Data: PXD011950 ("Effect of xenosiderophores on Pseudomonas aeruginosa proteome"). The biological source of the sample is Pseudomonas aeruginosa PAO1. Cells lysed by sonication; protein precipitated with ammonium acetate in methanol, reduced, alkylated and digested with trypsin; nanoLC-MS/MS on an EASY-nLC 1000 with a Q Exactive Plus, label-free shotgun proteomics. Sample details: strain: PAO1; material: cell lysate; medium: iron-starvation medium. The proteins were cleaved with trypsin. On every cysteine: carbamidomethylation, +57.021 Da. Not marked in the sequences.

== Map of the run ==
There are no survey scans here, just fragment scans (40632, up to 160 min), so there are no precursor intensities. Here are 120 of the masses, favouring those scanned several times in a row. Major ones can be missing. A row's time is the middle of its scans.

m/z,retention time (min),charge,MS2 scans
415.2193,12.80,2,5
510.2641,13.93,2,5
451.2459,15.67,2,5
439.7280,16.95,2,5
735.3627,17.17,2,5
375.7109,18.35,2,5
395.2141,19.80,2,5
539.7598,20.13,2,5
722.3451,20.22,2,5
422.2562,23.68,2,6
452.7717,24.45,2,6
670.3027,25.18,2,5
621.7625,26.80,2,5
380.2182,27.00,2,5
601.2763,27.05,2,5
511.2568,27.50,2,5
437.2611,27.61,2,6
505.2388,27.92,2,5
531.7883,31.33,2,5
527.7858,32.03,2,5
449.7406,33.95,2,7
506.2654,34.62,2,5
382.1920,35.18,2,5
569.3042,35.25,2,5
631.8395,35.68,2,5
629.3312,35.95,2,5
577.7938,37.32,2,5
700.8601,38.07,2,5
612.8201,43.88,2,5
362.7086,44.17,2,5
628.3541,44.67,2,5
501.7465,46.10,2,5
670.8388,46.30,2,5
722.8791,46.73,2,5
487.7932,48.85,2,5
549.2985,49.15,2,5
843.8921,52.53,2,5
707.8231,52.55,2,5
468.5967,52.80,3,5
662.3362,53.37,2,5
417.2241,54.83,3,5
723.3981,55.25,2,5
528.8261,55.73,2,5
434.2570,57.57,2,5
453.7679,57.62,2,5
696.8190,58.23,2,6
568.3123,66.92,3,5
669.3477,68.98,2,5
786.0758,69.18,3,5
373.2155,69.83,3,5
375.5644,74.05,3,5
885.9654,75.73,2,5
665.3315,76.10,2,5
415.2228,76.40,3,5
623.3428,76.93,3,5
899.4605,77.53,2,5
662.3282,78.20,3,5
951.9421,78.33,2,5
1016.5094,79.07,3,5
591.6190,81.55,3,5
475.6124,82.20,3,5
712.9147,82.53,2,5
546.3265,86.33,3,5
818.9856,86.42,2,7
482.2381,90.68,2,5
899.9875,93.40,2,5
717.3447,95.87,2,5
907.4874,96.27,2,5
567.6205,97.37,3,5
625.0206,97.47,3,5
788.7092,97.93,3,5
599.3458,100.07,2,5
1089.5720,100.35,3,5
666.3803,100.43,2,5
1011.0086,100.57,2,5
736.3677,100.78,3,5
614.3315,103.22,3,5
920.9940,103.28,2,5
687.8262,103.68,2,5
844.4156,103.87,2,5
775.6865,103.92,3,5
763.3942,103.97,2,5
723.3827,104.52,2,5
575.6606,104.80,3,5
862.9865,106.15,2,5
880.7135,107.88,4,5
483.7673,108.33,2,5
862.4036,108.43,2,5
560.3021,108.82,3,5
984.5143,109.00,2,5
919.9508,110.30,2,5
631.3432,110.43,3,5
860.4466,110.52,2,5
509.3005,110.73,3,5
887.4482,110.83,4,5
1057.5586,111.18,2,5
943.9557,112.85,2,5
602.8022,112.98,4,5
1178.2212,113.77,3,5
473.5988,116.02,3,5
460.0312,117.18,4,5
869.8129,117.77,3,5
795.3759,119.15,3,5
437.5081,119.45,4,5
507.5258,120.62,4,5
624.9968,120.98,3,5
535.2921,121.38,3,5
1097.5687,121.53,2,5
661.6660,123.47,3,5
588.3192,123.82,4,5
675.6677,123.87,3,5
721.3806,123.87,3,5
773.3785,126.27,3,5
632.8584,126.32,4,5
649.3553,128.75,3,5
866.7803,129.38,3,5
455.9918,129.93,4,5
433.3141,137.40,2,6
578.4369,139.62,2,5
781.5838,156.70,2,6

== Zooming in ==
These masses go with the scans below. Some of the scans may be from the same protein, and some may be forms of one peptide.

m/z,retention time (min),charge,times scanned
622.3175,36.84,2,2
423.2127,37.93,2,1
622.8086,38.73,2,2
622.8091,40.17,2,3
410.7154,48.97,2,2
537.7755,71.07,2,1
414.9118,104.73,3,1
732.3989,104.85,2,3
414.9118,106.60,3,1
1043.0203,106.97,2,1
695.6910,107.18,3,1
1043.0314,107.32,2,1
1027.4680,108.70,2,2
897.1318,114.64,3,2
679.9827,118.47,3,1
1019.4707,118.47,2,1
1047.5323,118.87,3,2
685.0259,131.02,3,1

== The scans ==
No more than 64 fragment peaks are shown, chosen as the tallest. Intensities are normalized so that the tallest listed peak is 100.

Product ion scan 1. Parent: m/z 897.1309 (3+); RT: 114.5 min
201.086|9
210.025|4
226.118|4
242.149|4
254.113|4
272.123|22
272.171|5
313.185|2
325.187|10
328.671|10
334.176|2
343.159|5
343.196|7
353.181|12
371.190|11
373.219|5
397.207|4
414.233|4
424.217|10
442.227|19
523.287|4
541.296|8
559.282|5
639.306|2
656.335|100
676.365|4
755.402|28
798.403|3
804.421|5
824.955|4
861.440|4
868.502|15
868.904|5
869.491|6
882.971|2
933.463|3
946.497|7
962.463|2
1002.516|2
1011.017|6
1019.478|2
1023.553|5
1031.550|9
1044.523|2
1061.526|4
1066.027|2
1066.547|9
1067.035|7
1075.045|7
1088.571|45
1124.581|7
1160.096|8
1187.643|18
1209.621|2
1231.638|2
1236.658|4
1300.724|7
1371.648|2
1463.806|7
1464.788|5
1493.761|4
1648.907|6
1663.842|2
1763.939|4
Assignment: EAAVAVQEGAN(deam)GKYLVGYLVPGETPR (98%)
Source protein: PvdL (pvdL, Q9I157)
Assigned peaks: b2 201.086, int. AAV 242.149, b3-H2O 254.113, b3 272.123, y2 272.171, int. AAVA 313.185, y6(2+) 328.671, int. GYL 334.176, a4 343.196, b4-H2O 353.181, b4 371.190, y3 373.219, a5 414.233, b5-H2O 424.217, b5 442.227, b6-H2O 523.287, b6 541.296, y5 559.282, y6-NH3 639.306, y6 656.335, y7 755.402, b8 798.403, y15(2+) 824.955, y18(2+) 946.497, y19-NH3(2+) 1002.516, y19(2+) 1011.017, y9 1031.550, y20(2+) 1075.045, y10 1088.571, y21(2+) 1124.581, y22(2+) 1160.096, y11 1187.643, b24(2+) 1209.621, y12 1300.724, b14-H2O 1371.648, y15 1648.907, y16 1763.939

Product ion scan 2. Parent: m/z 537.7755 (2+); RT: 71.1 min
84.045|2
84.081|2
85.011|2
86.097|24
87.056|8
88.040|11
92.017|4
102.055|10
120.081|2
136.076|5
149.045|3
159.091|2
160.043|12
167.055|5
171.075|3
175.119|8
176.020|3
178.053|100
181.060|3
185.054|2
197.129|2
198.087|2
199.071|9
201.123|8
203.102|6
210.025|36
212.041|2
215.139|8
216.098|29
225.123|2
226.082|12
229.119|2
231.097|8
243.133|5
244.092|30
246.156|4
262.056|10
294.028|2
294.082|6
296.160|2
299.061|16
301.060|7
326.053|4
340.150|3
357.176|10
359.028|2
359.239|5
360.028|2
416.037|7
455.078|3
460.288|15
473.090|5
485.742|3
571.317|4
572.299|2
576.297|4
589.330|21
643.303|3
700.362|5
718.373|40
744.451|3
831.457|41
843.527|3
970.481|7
Assignment: NELEETLAR (99%)
Source protein: PvdL (pvdL, Q9I157)
Assigned peaks: imm. E-H2O 84.045, imm. L/I 86.097, a1 87.056, imm. E 102.055, y1 175.119, int. TL-H2O 197.129, int. ET-CO 203.102, int. TL 215.139, a2 216.098, int. EL-H2O 225.123, b2-H2O 226.082, int. ET 231.097, int. EL 243.133, b2 244.092, y2 246.156, b3-NH3 340.150, b3 357.176, y3 359.239, y4 460.288, y5-H2O 571.317, y5-NH3 572.299, y5 589.330, y6-H2O 700.362, y6 718.373, y7 831.457

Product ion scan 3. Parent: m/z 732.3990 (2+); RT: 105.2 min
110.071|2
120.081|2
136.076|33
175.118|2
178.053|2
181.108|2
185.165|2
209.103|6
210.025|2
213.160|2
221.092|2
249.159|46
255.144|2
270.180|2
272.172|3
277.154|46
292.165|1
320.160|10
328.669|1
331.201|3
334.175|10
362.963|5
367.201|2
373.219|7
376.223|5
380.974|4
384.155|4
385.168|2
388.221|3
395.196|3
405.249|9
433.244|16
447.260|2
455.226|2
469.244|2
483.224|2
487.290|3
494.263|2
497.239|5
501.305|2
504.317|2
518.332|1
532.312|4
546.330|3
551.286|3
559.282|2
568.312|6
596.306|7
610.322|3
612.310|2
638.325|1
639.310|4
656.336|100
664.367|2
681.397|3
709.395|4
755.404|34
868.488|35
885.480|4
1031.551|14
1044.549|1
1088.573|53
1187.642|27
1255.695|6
Relative to scan 1, the neutral mass is about 1225.59 Da lighter. Recurring here: scan 1's y3, y5, y6, y6(2+), y7, y9, y10 and y11.
Assignment: YLVGYLVPGETPR (99%)
Source protein: PvdL (pvdL, Q9I157)
Assigned peaks: imm. Y 136.076, y1 175.118, int. LV-CO 185.165, int. LV 213.160, int. GY 221.092, a2 249.159, y2-NH3 255.144, int. LVG 270.180, y2 272.172, b2 277.154, y6-NH3(2+) 320.160, y6(2+) 328.669, int. GYL 334.175, y3 373.219, b3 376.223, int. PGET 385.168, a4 405.249, b4 433.244, y5 559.282, a5 568.312, b5 596.306, y6-H2O 638.325, y6-NH3 639.310, y6 656.336, a6 681.397, b6 709.395, y7 755.404, y8 868.488, y9 1031.551, y10 1088.573, y11 1187.642

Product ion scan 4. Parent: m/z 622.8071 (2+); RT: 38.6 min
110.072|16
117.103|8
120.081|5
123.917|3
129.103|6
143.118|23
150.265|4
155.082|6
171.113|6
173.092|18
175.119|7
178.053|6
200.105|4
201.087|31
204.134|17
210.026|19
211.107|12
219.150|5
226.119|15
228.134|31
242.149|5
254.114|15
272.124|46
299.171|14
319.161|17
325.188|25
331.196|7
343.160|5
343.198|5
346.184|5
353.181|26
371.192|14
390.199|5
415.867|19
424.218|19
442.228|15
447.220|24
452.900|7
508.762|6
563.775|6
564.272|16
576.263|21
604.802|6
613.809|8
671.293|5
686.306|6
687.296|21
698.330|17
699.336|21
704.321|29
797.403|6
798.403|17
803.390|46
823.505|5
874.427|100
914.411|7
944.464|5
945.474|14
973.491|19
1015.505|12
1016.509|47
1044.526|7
Against scan 1, the neutral mass is about 1444.77 Da lighter. The peaks in common include scan 1's b2, b3, b4, b5 and b8. Moved by the same mass: scan 1's y15 to 204.134 (y2 here), y16 to 319.161 (y3 here).
Assignment: EAAVAVQEGAN(deam)GK (99%)
Source protein: PvdL (pvdL, Q9I157)
Assigned peaks: y1-H2O 129.103, int. AV-CO 143.118, int. AV 171.113, a2 173.092, b2 201.087, y2 204.134, int. VQ 228.134, int. AAV 242.149, b3-H2O 254.114, b3 272.124, int. AVQ 299.171, y3 319.161, a4 343.198, b4-H2O 353.181, b4 371.192, y4 390.199, b5-H2O 424.218, b5 442.228, y5 447.220, y6 576.263, precursor-H2O(2+) 613.809, y7-H2O 686.306, y7-NH3 687.296, y7 704.321, b8 798.403, y8 803.390, y9 874.427, y10 973.491, y11 1044.526

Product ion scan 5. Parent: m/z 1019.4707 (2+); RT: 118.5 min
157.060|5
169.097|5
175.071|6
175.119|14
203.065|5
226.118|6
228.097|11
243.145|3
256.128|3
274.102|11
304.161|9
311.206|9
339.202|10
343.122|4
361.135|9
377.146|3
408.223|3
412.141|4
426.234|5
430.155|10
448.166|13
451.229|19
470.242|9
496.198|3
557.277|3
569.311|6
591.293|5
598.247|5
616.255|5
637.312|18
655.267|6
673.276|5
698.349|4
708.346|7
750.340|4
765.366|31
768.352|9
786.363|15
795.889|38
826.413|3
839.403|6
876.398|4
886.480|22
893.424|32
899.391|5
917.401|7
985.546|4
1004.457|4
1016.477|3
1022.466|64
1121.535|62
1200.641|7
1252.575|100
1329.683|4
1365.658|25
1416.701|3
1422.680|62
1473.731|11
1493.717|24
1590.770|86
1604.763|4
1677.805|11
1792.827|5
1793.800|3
Assignment: SSADSPAGLMVEQGAWFER (99%)
Source protein: PvdL (pvdL, Q9I157)
Assigned peaks: b2-H2O 157.060, int. PA 169.097, b2 175.071, y1 175.119, int. DS 203.065, int. PAG 226.118, b3-H2O 228.097, int. SPA 256.128, int. SAD 274.102, y2 304.161, int. PAGL 339.202, b4-H2O 343.122, b4 361.135, b5-H2O 430.155, b5 448.166, y3 451.229, int. PAGLM 470.242, int. PAGLMV 569.311, b7-H2O 598.247, b7 616.255, y4 637.312, b8-H2O 655.267, b8 673.276, y5 708.346, y6 765.366, b9-H2O 768.352, b9 786.363, y14(2+) 795.889, y15(2+) 839.403, y7-NH3 876.398, y7 893.424, b10-H2O 899.391, b10 917.401, y8-H2O 1004.457, b11 1016.477, y8 1022.466, y9 1121.535, y10 1252.575, y11 1365.658, y12 1422.680, y13 1493.717, y14 1590.770, y15 1677.805, y16 1792.827

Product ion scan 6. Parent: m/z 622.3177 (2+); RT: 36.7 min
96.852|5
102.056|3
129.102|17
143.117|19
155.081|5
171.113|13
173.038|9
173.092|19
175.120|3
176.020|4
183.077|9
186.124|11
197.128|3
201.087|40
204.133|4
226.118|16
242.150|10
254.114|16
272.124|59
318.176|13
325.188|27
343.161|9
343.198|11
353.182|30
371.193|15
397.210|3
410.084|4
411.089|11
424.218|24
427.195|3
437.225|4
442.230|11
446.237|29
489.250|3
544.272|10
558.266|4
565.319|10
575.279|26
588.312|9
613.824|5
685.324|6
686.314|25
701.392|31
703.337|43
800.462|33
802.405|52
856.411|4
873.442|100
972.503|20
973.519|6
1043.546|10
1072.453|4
Against scan 4, the neutral mass is about 0.98 Da lighter. The peaks in common include scan 4's b2, b3, b4, b5 and y2. Shifted by that mass: scan 4's y3 to 318.176, y5 to 446.237, y6 to 575.279, y7 to 703.337, y8 to 802.405.
Assignment: EAAVAVQEGANGK (99%)
Source protein: PvdL (pvdL, Q9I157)
Assigned peaks: a1 102.056, y1-H2O 129.102, int. AV-CO 143.117, int. AV 171.113, a2 173.092, b2-H2O 183.077, y2-H2O 186.124, b2 201.087, y2 204.133, int. AAV 242.150, b3-H2O 254.114, b3 272.124, y3 318.176, a4 343.198, b4-H2O 353.182, b4 371.193, b5-H2O 424.218, y9(2+) 437.225, b5 442.230, y5 446.237, y6 575.279, y7-H2O 685.324, y7-NH3 686.314, y7 703.337, y8 802.405, y9-NH3 856.411, y9 873.442, y10 972.503, y11 1043.546
Probably mixed in: DGSGKVIVEQGR (2+, m/z 622.83): y1 175.120, b6 544.272, y5 588.312, y6 701.392, y7 800.462

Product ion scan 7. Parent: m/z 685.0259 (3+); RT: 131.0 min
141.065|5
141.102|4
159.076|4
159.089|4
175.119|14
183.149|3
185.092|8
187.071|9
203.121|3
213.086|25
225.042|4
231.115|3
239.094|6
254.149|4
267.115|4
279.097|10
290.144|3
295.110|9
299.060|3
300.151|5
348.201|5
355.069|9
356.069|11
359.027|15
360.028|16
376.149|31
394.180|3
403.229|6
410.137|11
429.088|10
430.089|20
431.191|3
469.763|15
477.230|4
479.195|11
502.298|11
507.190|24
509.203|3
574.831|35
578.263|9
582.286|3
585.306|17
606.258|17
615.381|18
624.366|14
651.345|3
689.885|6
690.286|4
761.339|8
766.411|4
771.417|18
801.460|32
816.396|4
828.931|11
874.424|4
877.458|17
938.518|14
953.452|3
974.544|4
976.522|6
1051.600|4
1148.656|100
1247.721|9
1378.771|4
Assignment: ADLPDYMVPLHWLVLDR (99%)
Source protein: PvdL (pvdL, Q9I157)
Assigned peaks: a2 159.076, imm. W 159.089, y1 175.119, int. PD-CO 185.092, b2 187.071, int. MV-CO 203.121, int. PD 213.086, int. MV 231.115, int. YM-CO 267.115, int. DY 279.097, y2 290.144, int. YM 295.110, int. PLH 348.201, int. PDY 376.149, int. YMV 394.180, y3 403.229, int. DYM 410.137, y7(2+) 469.763, y4 502.298, int. PDYM 507.190, int. DYMV 509.203, y9(2+) 574.831, y14(3+) 585.306, int. PDYMV 606.258, y5 615.381, y10(2+) 624.366, y11(2+) 689.885, y12(2+) 771.417, y6 801.460, y13(2+) 828.931, y14(2+) 877.458, y7 938.518, y8 1051.600, y9 1148.656, y10 1247.721, y11 1378.771

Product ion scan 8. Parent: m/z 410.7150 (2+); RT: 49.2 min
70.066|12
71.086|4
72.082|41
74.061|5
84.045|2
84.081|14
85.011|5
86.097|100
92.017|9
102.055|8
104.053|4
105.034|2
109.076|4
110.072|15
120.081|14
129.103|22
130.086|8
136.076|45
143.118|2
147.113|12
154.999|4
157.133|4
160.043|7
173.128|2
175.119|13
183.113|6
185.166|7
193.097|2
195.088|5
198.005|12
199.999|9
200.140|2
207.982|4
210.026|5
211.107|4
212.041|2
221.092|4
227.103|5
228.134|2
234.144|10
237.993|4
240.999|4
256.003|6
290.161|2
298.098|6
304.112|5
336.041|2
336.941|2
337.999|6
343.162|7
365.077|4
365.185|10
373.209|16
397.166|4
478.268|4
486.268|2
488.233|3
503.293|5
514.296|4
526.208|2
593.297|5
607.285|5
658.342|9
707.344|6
Assignment: LNDLMSK (99%)
Source protein: PvdL (pvdL, Q9I157)
Assigned peaks: imm. K-NH3 84.081, imm. L/I 86.097, imm. M 104.053, y1-H2O 129.103, y1-NH3 130.086, y1 147.113, a2 200.140, b2-NH3 211.107, b2 228.134, y2 234.144, b3 343.162, y3 365.185, y4 478.268, y5 593.297, y6 707.344

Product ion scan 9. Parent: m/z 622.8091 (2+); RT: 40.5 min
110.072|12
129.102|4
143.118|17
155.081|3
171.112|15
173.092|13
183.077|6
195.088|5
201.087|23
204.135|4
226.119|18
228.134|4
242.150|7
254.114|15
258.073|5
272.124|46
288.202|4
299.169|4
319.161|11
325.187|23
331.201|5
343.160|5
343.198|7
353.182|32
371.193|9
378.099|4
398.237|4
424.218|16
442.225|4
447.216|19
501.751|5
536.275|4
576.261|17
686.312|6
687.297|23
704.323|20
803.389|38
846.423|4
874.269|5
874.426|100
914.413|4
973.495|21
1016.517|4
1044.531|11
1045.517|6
The same precursor as scan 4, but 2 min later. The peaks in common include that scan's y3, y5, y6, y7, y8, y9, y10 and y11.
Assignment: EAAVAVQEGAN(deam)GK (99%)
Source protein: PvdL (pvdL, Q9I157)
Assigned peaks: y1-H2O 129.102, int. AV-CO 143.118, int. AV 171.112, a2 173.092, b2-H2O 183.077, b2 201.087, y2 204.135, int. VQ 228.134, int. AAV 242.150, b3-H2O 254.114, b3 272.124, int. AVQ 299.169, y3 319.161, a4 343.198, b4-H2O 353.182, b4 371.193, int. VAVQ 398.237, b5-H2O 424.218, b5 442.225, y5 447.216, y6 576.261, y7-H2O 686.312, y7-NH3 687.297, y7 704.323, y8 803.389, y9 874.426, y10 973.495, y11 1044.531

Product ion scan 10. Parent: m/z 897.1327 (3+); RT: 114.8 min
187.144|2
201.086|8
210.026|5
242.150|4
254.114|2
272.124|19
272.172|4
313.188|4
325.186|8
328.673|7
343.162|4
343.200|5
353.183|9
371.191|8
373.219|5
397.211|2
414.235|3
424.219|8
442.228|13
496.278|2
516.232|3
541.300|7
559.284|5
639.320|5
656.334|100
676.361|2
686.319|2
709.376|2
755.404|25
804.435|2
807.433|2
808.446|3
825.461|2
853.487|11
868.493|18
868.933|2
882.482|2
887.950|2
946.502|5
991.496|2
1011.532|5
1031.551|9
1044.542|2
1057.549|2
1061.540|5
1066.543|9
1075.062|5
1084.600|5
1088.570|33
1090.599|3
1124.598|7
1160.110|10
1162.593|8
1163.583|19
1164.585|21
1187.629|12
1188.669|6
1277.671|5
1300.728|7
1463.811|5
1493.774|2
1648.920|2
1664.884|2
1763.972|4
The same precursor as scan 1 and at about the same time. The peaks in common include scan 1's y10, y11, y12, y15, y18(2+), y20(2+), y21(2+) and y22(2+).
Assignment: EAAVAVQEGAN(deam)GKYLVGYLVPGETPR (95%)
Source protein: PvdL (pvdL, Q9I157)
Assigned peaks: b2 201.086, int. AAV 242.150, b3-H2O 254.114, b3 272.124, y2 272.172, int. AAVA 313.188, y6(2+) 328.673, a4 343.200, b4-H2O 353.183, b4 371.191, y3 373.219, a5 414.235, b5-H2O 424.219, b5 442.228, b6 541.300, y5 559.284, y6-NH3 639.320, y6 656.334, b14-H2O(2+) 686.319, y7 755.404, y8 868.493, y16(2+) 882.482, y18(2+) 946.502, y9 1031.551, b21-NH3(2+) 1057.549, y20-NH3(2+) 1066.543, y20(2+) 1075.062, y10 1088.570, y21(2+) 1124.598, y22(2+) 1160.110, y11 1187.629, y12 1300.728, y13 1463.811, y15 1648.920

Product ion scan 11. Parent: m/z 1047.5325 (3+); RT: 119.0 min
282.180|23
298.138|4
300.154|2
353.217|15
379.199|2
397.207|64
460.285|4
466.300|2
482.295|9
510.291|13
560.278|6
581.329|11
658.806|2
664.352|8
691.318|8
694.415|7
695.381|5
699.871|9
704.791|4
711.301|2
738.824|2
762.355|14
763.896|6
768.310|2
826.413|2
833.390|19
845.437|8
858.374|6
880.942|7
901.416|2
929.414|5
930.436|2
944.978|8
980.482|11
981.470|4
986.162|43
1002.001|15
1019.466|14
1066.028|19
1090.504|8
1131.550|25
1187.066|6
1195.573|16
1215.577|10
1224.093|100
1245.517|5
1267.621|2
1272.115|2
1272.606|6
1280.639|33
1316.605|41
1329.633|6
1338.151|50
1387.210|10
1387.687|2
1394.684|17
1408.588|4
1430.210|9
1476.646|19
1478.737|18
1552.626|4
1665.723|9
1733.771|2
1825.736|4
Assignment: ALPALDIGQMQNQAYQAPRNELEETLAR (99%)
Source protein: PvdL (pvdL, Q9I157)
Assigned peaks: b3 282.180, int. ALD 300.154, b4 353.217, int. PALD 397.207, y4 460.285, b5 466.300, int. PALDI 510.291, b6 581.329, y11(2+) 664.352, b7 694.415, y12(2+) 699.871, y13(2+) 763.896, y14(2+) 845.437, y15(2+) 880.942, y16(2+) 944.978, y26(3+) 986.162, y17(2+) 1002.001, y18(2+) 1066.028, y19(2+) 1131.550, y20-NH3(2+) 1187.066, y20(2+) 1195.573, y21-NH3(2+) 1215.577, y21(2+) 1224.093, b23-H2O(2+) 1267.621, y22-NH3(2+) 1272.115, y22-NH3(2+) isotope 1272.606, y22(2+) 1280.639, y23-NH3(2+) 1329.633, y23(2+) 1338.151, y24(2+) 1394.684, y25(2+) 1430.210, y26(2+) 1478.737
Probably mixed in: TDHTQQFASDNYSGICPEAWAAMAEANR (3+, m/z 1047.79): y5 560.278, y6 691.318, b6 711.301, y7 762.355, y8 833.390, b7 858.374, b8 929.414, y9 1019.466, y10 1090.504, b11 1245.517, y12 1316.605, b14 1552.626, b15 1665.723, y16 1733.771, b16 1825.736

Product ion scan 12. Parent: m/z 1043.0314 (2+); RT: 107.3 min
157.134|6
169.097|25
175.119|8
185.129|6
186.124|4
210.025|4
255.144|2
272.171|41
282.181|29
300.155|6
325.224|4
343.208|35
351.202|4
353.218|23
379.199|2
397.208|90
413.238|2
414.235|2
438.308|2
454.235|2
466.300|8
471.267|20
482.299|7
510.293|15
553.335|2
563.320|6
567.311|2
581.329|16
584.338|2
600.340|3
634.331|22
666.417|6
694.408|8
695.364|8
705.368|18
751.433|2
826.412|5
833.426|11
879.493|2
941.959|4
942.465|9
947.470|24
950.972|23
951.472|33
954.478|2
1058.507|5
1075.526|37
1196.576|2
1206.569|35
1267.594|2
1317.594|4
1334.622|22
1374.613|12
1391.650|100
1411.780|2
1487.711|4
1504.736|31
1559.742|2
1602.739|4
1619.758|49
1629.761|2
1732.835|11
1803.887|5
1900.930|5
Compared with scan 11, this peptide measures about 1055.53 Da lighter. Recurring here: that scan's b3, b4, b5, b6 and b7. Shifted by that mass, divided by the ion's charge: scan 11's y26(2+) to 950.972 (y17(2+) here).
Assignment: ALPALDIGQMQNQAYQAPR (99%)
Source protein: PvdL (pvdL, Q9I157)
Assigned peaks: a2 157.134, int. PA 169.097, y1 175.119, b2 185.129, y2-NH3 255.144, y2 272.171, b3 282.181, int. ALD 300.155, a4 325.224, y3 343.208, b4 353.218, int. PALD 397.208, int. ALDI 413.238, a5 438.308, b5 466.300, y4 471.267, int. PALDI 510.293, a6 553.335, b6-H2O 563.320, int. PALDIG 567.311, b6 581.329, y5 634.331, a7 666.417, b7 694.408, y6 705.368, b8 751.433, y7 833.426, b9 879.493, y17-H2O(2+) 941.959, y17-NH3(2+) 942.465, y8 947.470, y17(2+) 950.972, y17(2+) isotope 951.472, y9-NH3 1058.507, y9 1075.526, y10 1206.569, y11-NH3 1317.594, y11 1334.622, y12-NH3 1374.613, y12 1391.650, y13-NH3 1487.711, y13 1504.736, y14-NH3 1602.739, y14 1619.758, y15 1732.835, y16 1803.887, y17 1900.930

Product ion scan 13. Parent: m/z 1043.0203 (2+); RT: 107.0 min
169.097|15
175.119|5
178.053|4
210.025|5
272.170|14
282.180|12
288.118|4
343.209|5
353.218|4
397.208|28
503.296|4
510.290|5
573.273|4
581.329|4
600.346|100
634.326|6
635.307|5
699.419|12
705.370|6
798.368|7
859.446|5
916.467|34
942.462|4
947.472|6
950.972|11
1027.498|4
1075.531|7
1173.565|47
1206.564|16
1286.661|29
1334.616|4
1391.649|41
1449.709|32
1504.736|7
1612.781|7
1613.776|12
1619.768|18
The same precursor as scan 12 and at about the same time. Recurring here: scan 12's y8, y9, y10, y11, y12, y13, y14 and y17(2+).
Assignment: ALPALDIGQMQNQAYQAPR (90%)
Source protein: PvdL (pvdL, Q9I157)
Assigned peaks: y1 175.119, y2 272.170, b3 282.180, y3 343.209, b4 353.218, int. PALD 397.208, int. PALDI 510.290, b6 581.329, y5 634.326, y6 705.370, y17-NH3(2+) 942.462, y8 947.472, y17(2+) 950.972, y9 1075.531, y10 1206.564, y11 1334.616, y12 1391.649, y13 1504.736, y14 1619.768

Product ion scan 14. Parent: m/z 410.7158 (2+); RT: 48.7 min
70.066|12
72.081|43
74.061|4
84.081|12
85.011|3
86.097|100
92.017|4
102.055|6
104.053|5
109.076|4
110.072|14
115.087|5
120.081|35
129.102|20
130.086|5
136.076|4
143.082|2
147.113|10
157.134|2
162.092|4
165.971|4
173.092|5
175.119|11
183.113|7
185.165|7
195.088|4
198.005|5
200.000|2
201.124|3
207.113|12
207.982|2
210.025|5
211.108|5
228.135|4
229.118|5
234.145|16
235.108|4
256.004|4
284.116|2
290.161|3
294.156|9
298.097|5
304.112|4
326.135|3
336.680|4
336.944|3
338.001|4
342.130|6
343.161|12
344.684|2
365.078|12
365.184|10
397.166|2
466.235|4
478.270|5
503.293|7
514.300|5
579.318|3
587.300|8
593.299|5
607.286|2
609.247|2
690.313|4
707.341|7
The same precursor as scan 8 and at about the same time. Recurring here: that scan's b2, b3, y1, y2, y3, y4, y5 and y6.
Assignment: LNDLMSK (99%)
Source protein: PvdL (pvdL, Q9I157)
Assigned peaks: imm. K-NH3 84.081, imm. L/I 86.097, imm. M 104.053, y1-H2O 129.102, y1-NH3 130.086, y1 147.113, b2-NH3 211.108, b2 228.135, y2 234.145, b3-NH3 326.135, b3 343.161, y3 365.184, y4 478.270, y5 593.299, y6-NH3 690.313, y6 707.341

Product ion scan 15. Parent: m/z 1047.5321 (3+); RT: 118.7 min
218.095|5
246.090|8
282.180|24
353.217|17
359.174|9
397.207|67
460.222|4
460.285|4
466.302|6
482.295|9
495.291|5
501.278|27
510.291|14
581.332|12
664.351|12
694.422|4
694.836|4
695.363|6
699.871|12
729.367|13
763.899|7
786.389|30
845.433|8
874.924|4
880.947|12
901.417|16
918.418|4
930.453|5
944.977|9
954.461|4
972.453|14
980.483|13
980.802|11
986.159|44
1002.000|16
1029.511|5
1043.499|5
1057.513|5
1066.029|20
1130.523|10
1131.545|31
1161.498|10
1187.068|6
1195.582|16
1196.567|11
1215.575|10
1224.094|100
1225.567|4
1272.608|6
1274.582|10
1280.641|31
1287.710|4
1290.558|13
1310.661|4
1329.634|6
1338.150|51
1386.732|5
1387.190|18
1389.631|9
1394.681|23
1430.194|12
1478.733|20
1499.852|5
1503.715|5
The same precursor as scan 11 and at about the same time. Shared peaks include scan 11's y20(2+), y21(2+), y22(2+), y23(2+), y24(2+), y25(2+), y26(2+) and y26(3+).
Assignment: ALPALDIGQMQNQAYQAPRNELEETLAR (99%)
Source protein: PvdL (pvdL, Q9I157)
Assigned peaks: b3 282.180, b4 353.217, int. PALD 397.207, int. YQAP 460.222, y4 460.285, b5 466.302, int. PALDI 510.291, b6 581.332, y11(2+) 664.351, b7 694.422, y12(2+) 699.871, y13(2+) 763.899, y14(2+) 845.433, y15(2+) 880.947, y16(2+) 944.977, y26(3+) 986.159, y17(2+) 1002.000, y9-NH3 1057.513, y18(2+) 1066.029, y19(2+) 1131.545, y20-NH3(2+) 1187.068, y20(2+) 1195.582, y21-NH3(2+) 1215.575, y21(2+) 1224.094, y22(2+) 1280.641, y11-NH3 1310.661, y23-NH3(2+) 1329.634, y23(2+) 1338.150, y24(2+) 1394.681, y25(2+) 1430.194, y26(2+) 1478.733

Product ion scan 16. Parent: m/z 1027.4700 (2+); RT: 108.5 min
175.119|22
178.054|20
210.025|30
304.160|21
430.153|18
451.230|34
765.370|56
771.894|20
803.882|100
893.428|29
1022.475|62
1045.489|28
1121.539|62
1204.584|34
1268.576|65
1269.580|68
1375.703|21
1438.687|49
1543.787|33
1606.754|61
Compared with scan 5, the neutral mass is about 16.00 Da heavier. Shared peaks include that scan's y1, y2, y3, y6, y7, y8 and y9. Shifted by that mass, divided by the ion's charge: that scan's y10 to 1268.576, y12 to 1438.687, y14 to 1606.754, y14(2+) to 803.882.
Assignment: SSADSPAGLM(ox)VEQGAWFER (99%)
Source protein: PvdL (pvdL, Q9I157)
Assigned peaks: y1 175.119, y2 304.160, b5-H2O 430.153, y3 451.230, y6 765.370, y14-CH4SO(2+) 771.894, y14(2+) 803.882, y7 893.428, y8 1022.475, y9 1121.539, y10 1268.576, y10 isotope 1269.580, y12 1438.687, y14 1606.754

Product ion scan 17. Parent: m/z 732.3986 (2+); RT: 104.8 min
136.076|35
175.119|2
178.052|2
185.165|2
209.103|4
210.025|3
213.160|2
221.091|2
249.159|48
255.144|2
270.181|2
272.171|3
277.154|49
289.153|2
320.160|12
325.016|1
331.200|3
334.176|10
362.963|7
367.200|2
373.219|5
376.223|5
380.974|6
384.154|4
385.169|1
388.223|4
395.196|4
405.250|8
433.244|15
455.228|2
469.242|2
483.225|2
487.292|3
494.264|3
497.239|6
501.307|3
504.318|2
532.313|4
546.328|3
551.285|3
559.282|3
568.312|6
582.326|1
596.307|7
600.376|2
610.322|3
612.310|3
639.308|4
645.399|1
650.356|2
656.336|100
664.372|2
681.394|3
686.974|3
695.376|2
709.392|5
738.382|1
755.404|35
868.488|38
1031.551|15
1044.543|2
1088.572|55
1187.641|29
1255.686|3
The same precursor as scan 3 and at about the same time. Shared peaks include that scan's y3, y5, y6, y7, y8, y9, y10 and y11.
Assignment: YLVGYLVPGETPR (99%)
Source protein: PvdL (pvdL, Q9I157)
Assigned peaks: imm. Y 136.076, y1 175.119, int. LV-CO 185.165, int. LV 213.160, int. GY 221.091, a2 249.159, y2-NH3 255.144, int. LVG 270.181, y2 272.171, b2 277.154, y6-NH3(2+) 320.160, int. GYL 334.176, y3 373.219, b3 376.223, int. PGET 385.169, a4 405.250, b4 433.244, y5 559.282, a5 568.312, b5 596.307, y6-NH3 639.308, y6 656.336, a6 681.394, b6 709.392, y7-NH3 738.382, y7 755.404, y8 868.488, y9 1031.551, y10 1088.572, y11 1187.641

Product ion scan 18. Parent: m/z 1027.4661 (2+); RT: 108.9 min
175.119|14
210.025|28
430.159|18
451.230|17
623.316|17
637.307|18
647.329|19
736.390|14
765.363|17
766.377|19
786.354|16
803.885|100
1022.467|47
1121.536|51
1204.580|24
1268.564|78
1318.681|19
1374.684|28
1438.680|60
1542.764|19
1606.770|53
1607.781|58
The same precursor as scan 16 and at about the same time. Shared peaks include that scan's y3, y6, y8, y9, y10, y12, y14 and y14(2+).
Assignment: SSADSPAGLM(ox)VEQGAWFER (99%)
Source protein: PvdL (pvdL, Q9I157)
Assigned peaks: y1 175.119, b5-H2O 430.159, y3 451.230, y4 637.307, y6 765.363, b9 786.354, y14(2+) 803.885, y8 1022.467, y9 1121.536, y10-CH4SO 1204.580, y10 1268.564, y12-CH4SO 1374.684, y12 1438.680, y14-CH4SO 1542.764, y14 1606.770, y14 isotope 1607.781

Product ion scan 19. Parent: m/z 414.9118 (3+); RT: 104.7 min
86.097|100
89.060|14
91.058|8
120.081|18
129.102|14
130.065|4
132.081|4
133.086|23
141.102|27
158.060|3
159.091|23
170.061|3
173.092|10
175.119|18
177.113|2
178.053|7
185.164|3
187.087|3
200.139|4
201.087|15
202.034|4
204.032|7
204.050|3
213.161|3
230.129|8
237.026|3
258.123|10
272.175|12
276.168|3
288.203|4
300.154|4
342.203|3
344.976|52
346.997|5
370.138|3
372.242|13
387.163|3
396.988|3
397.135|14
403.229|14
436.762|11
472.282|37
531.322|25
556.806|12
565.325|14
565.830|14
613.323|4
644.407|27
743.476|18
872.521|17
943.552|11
Assignment: IWAEVLKVER (99%)
Source protein: PvdL (pvdL, Q9I157)
Assigned peaks: imm. L/I 86.097, imm. W 159.091, int. AE-CO 173.092, y1 175.119, int. VL-CO 185.164, int. AE 201.087, int. VL 213.161, int. WA-CO 230.129, int. WA 258.123, a2 272.175, int. AEV 300.154, int. EVL 342.203, y6(2+) 372.242, int. WAE 387.163, y3 403.229, y7(2+) 436.762, y8(2+) 472.282, y4 531.322, y9-NH3(2+) 556.806, y9(2+) 565.325, y9(2+) isotope 565.830, y5 644.407, y6 743.476, y7 872.521, y8 943.552

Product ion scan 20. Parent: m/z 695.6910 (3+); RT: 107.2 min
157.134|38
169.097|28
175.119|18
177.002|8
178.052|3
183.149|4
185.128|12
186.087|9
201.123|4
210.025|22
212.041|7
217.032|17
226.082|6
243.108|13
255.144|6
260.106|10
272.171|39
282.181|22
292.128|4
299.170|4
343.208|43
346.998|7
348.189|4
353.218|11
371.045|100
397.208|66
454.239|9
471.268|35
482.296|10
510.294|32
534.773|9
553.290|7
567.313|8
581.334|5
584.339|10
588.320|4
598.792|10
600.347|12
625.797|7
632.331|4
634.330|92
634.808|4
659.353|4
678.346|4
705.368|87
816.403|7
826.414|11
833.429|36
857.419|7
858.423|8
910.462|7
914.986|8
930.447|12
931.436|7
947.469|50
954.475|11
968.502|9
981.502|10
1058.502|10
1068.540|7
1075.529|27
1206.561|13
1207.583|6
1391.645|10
The same neutral mass as scan 12, in a different charge state and at about the same time. Recurring here: scan 12's y4, y5, y6, y7, y8, y9, y10 and y12.
Assignment: ALPALDIGQMQNQAYQAPR (99%)
Source protein: PvdL (pvdL, Q9I157)
Assigned peaks: a2 157.134, int. PA 169.097, y1 175.119, b2 185.128, int. GQ 186.087, int. QN 243.108, y2-NH3 255.144, int. QM 260.106, y2 272.171, b3 282.181, int. YQ 292.128, int. IGQ 299.170, y3 343.208, b4 353.218, int. PALD 397.208, y4-NH3 454.239, y4 471.268, int. PALDI 510.294, int. PALDIG 567.313, b6 581.334, y5 634.330, y6 705.368, y7-NH3 816.403, y7 833.429, y8-NH3 930.447, y8 947.469, y9-NH3 1058.502, y9 1075.529, y10 1206.561, y12 1391.645

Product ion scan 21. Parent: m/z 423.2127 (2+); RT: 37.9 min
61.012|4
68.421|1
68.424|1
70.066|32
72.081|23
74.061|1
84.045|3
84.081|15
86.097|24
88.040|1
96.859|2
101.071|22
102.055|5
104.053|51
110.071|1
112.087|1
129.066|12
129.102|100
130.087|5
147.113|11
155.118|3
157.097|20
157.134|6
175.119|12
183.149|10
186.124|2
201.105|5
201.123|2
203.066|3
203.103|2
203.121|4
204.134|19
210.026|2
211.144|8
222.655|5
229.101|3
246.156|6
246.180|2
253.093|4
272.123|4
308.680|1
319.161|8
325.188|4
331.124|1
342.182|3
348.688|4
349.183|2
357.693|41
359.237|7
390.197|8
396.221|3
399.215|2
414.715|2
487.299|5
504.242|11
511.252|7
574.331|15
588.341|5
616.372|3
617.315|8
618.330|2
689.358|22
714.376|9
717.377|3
Assignment: MPLNAN(deam)GK (99%)
Source protein: PvdL (pvdL, Q9I157)
Assigned peaks: imm. P 70.066, imm. K-NH3 84.081, imm. L/I 86.097, imm. M 104.053, y1-H2O 129.102, y1-NH3 130.087, y1 147.113, y2-H2O 186.124, a2 201.105, y2 204.134, b2 229.101, y3 319.161, int. PLN 325.188, b3 342.182, y7-NH3(2+) 349.183, y7(2+) 357.693, y4 390.197, int. PLNA 396.221, y5 504.242, int. PLNAN(deam) 511.252, y7 714.376

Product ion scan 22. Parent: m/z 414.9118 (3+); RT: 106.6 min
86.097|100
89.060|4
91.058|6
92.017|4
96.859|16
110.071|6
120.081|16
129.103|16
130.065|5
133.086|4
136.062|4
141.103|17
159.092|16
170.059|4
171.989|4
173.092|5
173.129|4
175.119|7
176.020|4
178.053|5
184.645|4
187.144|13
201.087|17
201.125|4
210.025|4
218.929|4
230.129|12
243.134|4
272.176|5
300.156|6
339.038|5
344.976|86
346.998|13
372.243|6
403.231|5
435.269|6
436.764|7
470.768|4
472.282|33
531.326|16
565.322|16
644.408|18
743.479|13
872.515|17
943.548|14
The same precursor as scan 19, but 2 min later. Shared peaks include scan 19's y5, y6, y6(2+), y7, y7(2+), y8, y8(2+) and y9(2+).
Assignment: IWAEVLKVER (99%)
Source protein: PvdL (pvdL, Q9I157)
Assigned peaks: imm. L/I 86.097, imm. W 159.092, int. AE-CO 173.092, y1 175.119, int. AE 201.087, a2 272.176, int. AEV 300.156, y6(2+) 372.243, y3 403.231, y7(2+) 436.764, y8(2+) 472.282, y4 531.326, y9(2+) 565.322, y5 644.408, y6 743.479, y7 872.515, y8 943.548

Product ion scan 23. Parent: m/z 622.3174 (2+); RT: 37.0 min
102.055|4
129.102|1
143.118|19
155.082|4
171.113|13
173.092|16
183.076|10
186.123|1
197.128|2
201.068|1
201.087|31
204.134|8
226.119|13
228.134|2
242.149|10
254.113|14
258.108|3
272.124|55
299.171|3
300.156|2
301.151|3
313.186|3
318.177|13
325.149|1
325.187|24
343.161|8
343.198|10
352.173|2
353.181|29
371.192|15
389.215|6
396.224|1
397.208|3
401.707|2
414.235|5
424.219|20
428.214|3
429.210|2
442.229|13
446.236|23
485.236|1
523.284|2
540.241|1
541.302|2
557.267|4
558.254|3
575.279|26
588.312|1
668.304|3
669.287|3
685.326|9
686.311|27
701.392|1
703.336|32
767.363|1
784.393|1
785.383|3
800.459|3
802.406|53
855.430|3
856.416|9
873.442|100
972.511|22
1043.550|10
Same precursor as scan 6 and at about the same time. Recurring here: scan 6's y3, y5, y6, y7, y8, y9, y10 and y11.
Assignment: EAAVAVQEGANGK (99%)
Source protein: PvdL (pvdL, Q9I157)
Assigned peaks: a1 102.055, y1-H2O 129.102, int. AV-CO 143.118, int. AV 171.113, a2 173.092, b2-H2O 183.076, y2-H2O 186.123, b2 201.087, y2 204.134, int. VQ 228.134, int. AAV 242.149, b3-H2O 254.113, int. QE 258.108, b3 272.124, int. AVQ 299.171, y3-NH3 301.151, int. AAVA 313.186, y3 318.177, a4 343.198, y7(2+) 352.173, b4-H2O 353.181, b4 371.192, y4 389.215, y8(2+) 401.707, a5 414.235, b5-H2O 424.219, int. AVQE 428.214, y5-NH3 429.210, b5 442.229, y5 446.236, b6-H2O 523.284, b6 541.302, y6-H2O 557.267, y6-NH3 558.254, y6 575.279, y7-H2O 685.326, y7-NH3 686.311, y7 703.336, y8-H2O 784.393, y8-NH3 785.383, y8 802.406, y9-NH3 856.416, y9 873.442, y10 972.511, y11 1043.550

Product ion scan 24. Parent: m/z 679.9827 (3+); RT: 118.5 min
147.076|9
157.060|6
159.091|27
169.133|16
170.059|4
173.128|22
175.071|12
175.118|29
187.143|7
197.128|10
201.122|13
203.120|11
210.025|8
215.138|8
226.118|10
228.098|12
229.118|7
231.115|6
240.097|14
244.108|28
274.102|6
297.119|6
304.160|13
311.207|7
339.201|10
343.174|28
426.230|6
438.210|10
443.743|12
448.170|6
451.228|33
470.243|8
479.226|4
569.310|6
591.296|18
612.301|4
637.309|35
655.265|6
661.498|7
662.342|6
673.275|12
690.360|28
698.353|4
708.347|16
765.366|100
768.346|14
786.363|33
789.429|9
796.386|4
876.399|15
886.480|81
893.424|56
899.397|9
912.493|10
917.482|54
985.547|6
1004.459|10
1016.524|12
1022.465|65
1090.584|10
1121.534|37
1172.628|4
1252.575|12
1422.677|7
The same neutral mass as scan 5, in a different charge state and at about the same time. Recurring here: scan 5's y4, y5, y6, y7, y8, y9, y10 and y12.
Assignment: SSADSPAGLMVEQGAWFER (99%)
Source protein: PvdL (pvdL, Q9I157)
Assigned peaks: a2 147.076, b2-H2O 157.060, imm. W 159.091, b2 175.071, y1 175.118, int. VE-CO 201.122, int. MV-CO 203.120, y3(2+) 226.118, b3-H2O 228.098, int. VE 229.118, int. MV 231.115, int. SAD 274.102, y2 304.160, int. PAGL 339.201, y7-H2O(2+) 438.210, b5 448.170, y3 451.228, int. PAGLM 470.243, int. PAGLMV 569.310, y4 637.309, b8-H2O 655.265, b8 673.275, y5 708.347, y6 765.366, b9-H2O 768.346, b9 786.363, y7-NH3 876.399, y7 893.424, b10-H2O 899.397, y8-H2O 1004.459, y8 1022.465, y9 1121.534, y10 1252.575, y12 1422.677

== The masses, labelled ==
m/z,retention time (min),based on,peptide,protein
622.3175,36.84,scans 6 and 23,EAAVAVQEGANGK,pvdL
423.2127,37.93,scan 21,MPLNAN(deam)GK,pvdL
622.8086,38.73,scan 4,EAAVAVQEGAN(deam)GK,pvdL
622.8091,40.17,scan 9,EAAVAVQEGAN(deam)GK,pvdL
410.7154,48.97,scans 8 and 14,LNDLMSK,pvdL
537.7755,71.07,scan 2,NELEETLAR,pvdL
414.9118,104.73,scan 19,IWAEVLKVER,pvdL
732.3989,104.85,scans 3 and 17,YLVGYLVPGETPR,pvdL
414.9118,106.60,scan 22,IWAEVLKVER,pvdL
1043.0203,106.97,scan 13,ALPALDIGQMQNQAYQAPR,pvdL
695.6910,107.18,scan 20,ALPALDIGQMQNQAYQAPR,pvdL
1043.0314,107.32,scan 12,ALPALDIGQMQNQAYQAPR,pvdL
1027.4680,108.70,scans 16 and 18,SSADSPAGLM(ox)VEQGAWFER,pvdL
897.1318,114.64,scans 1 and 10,EAAVAVQEGAN(deam)GKYLVGYLVPGETPR,pvdL
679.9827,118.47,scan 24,SSADSPAGLMVEQGAWFER,pvdL
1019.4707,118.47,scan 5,SSADSPAGLMVEQGAWFER,pvdL
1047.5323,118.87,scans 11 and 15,ALPALDIGQMQNQAYQAPRNELEETLAR,pvdL
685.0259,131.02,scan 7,ADLPDYMVPLHWLVLDR,pvdL

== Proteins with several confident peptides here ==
- Scans 1, 2, 3, 4, 5, 6, 7, 8, 9, 10, 11, 12, 13, 14, 15, 16, 17, 18, 19, 20, 21, 22, 23 and 24: 11 peptides of PvdL (pvdL, Q9I157). These scans cover residues 4149-4193, 4200-4224, 4229-4266 and 4332-4338 of its 4342 residues.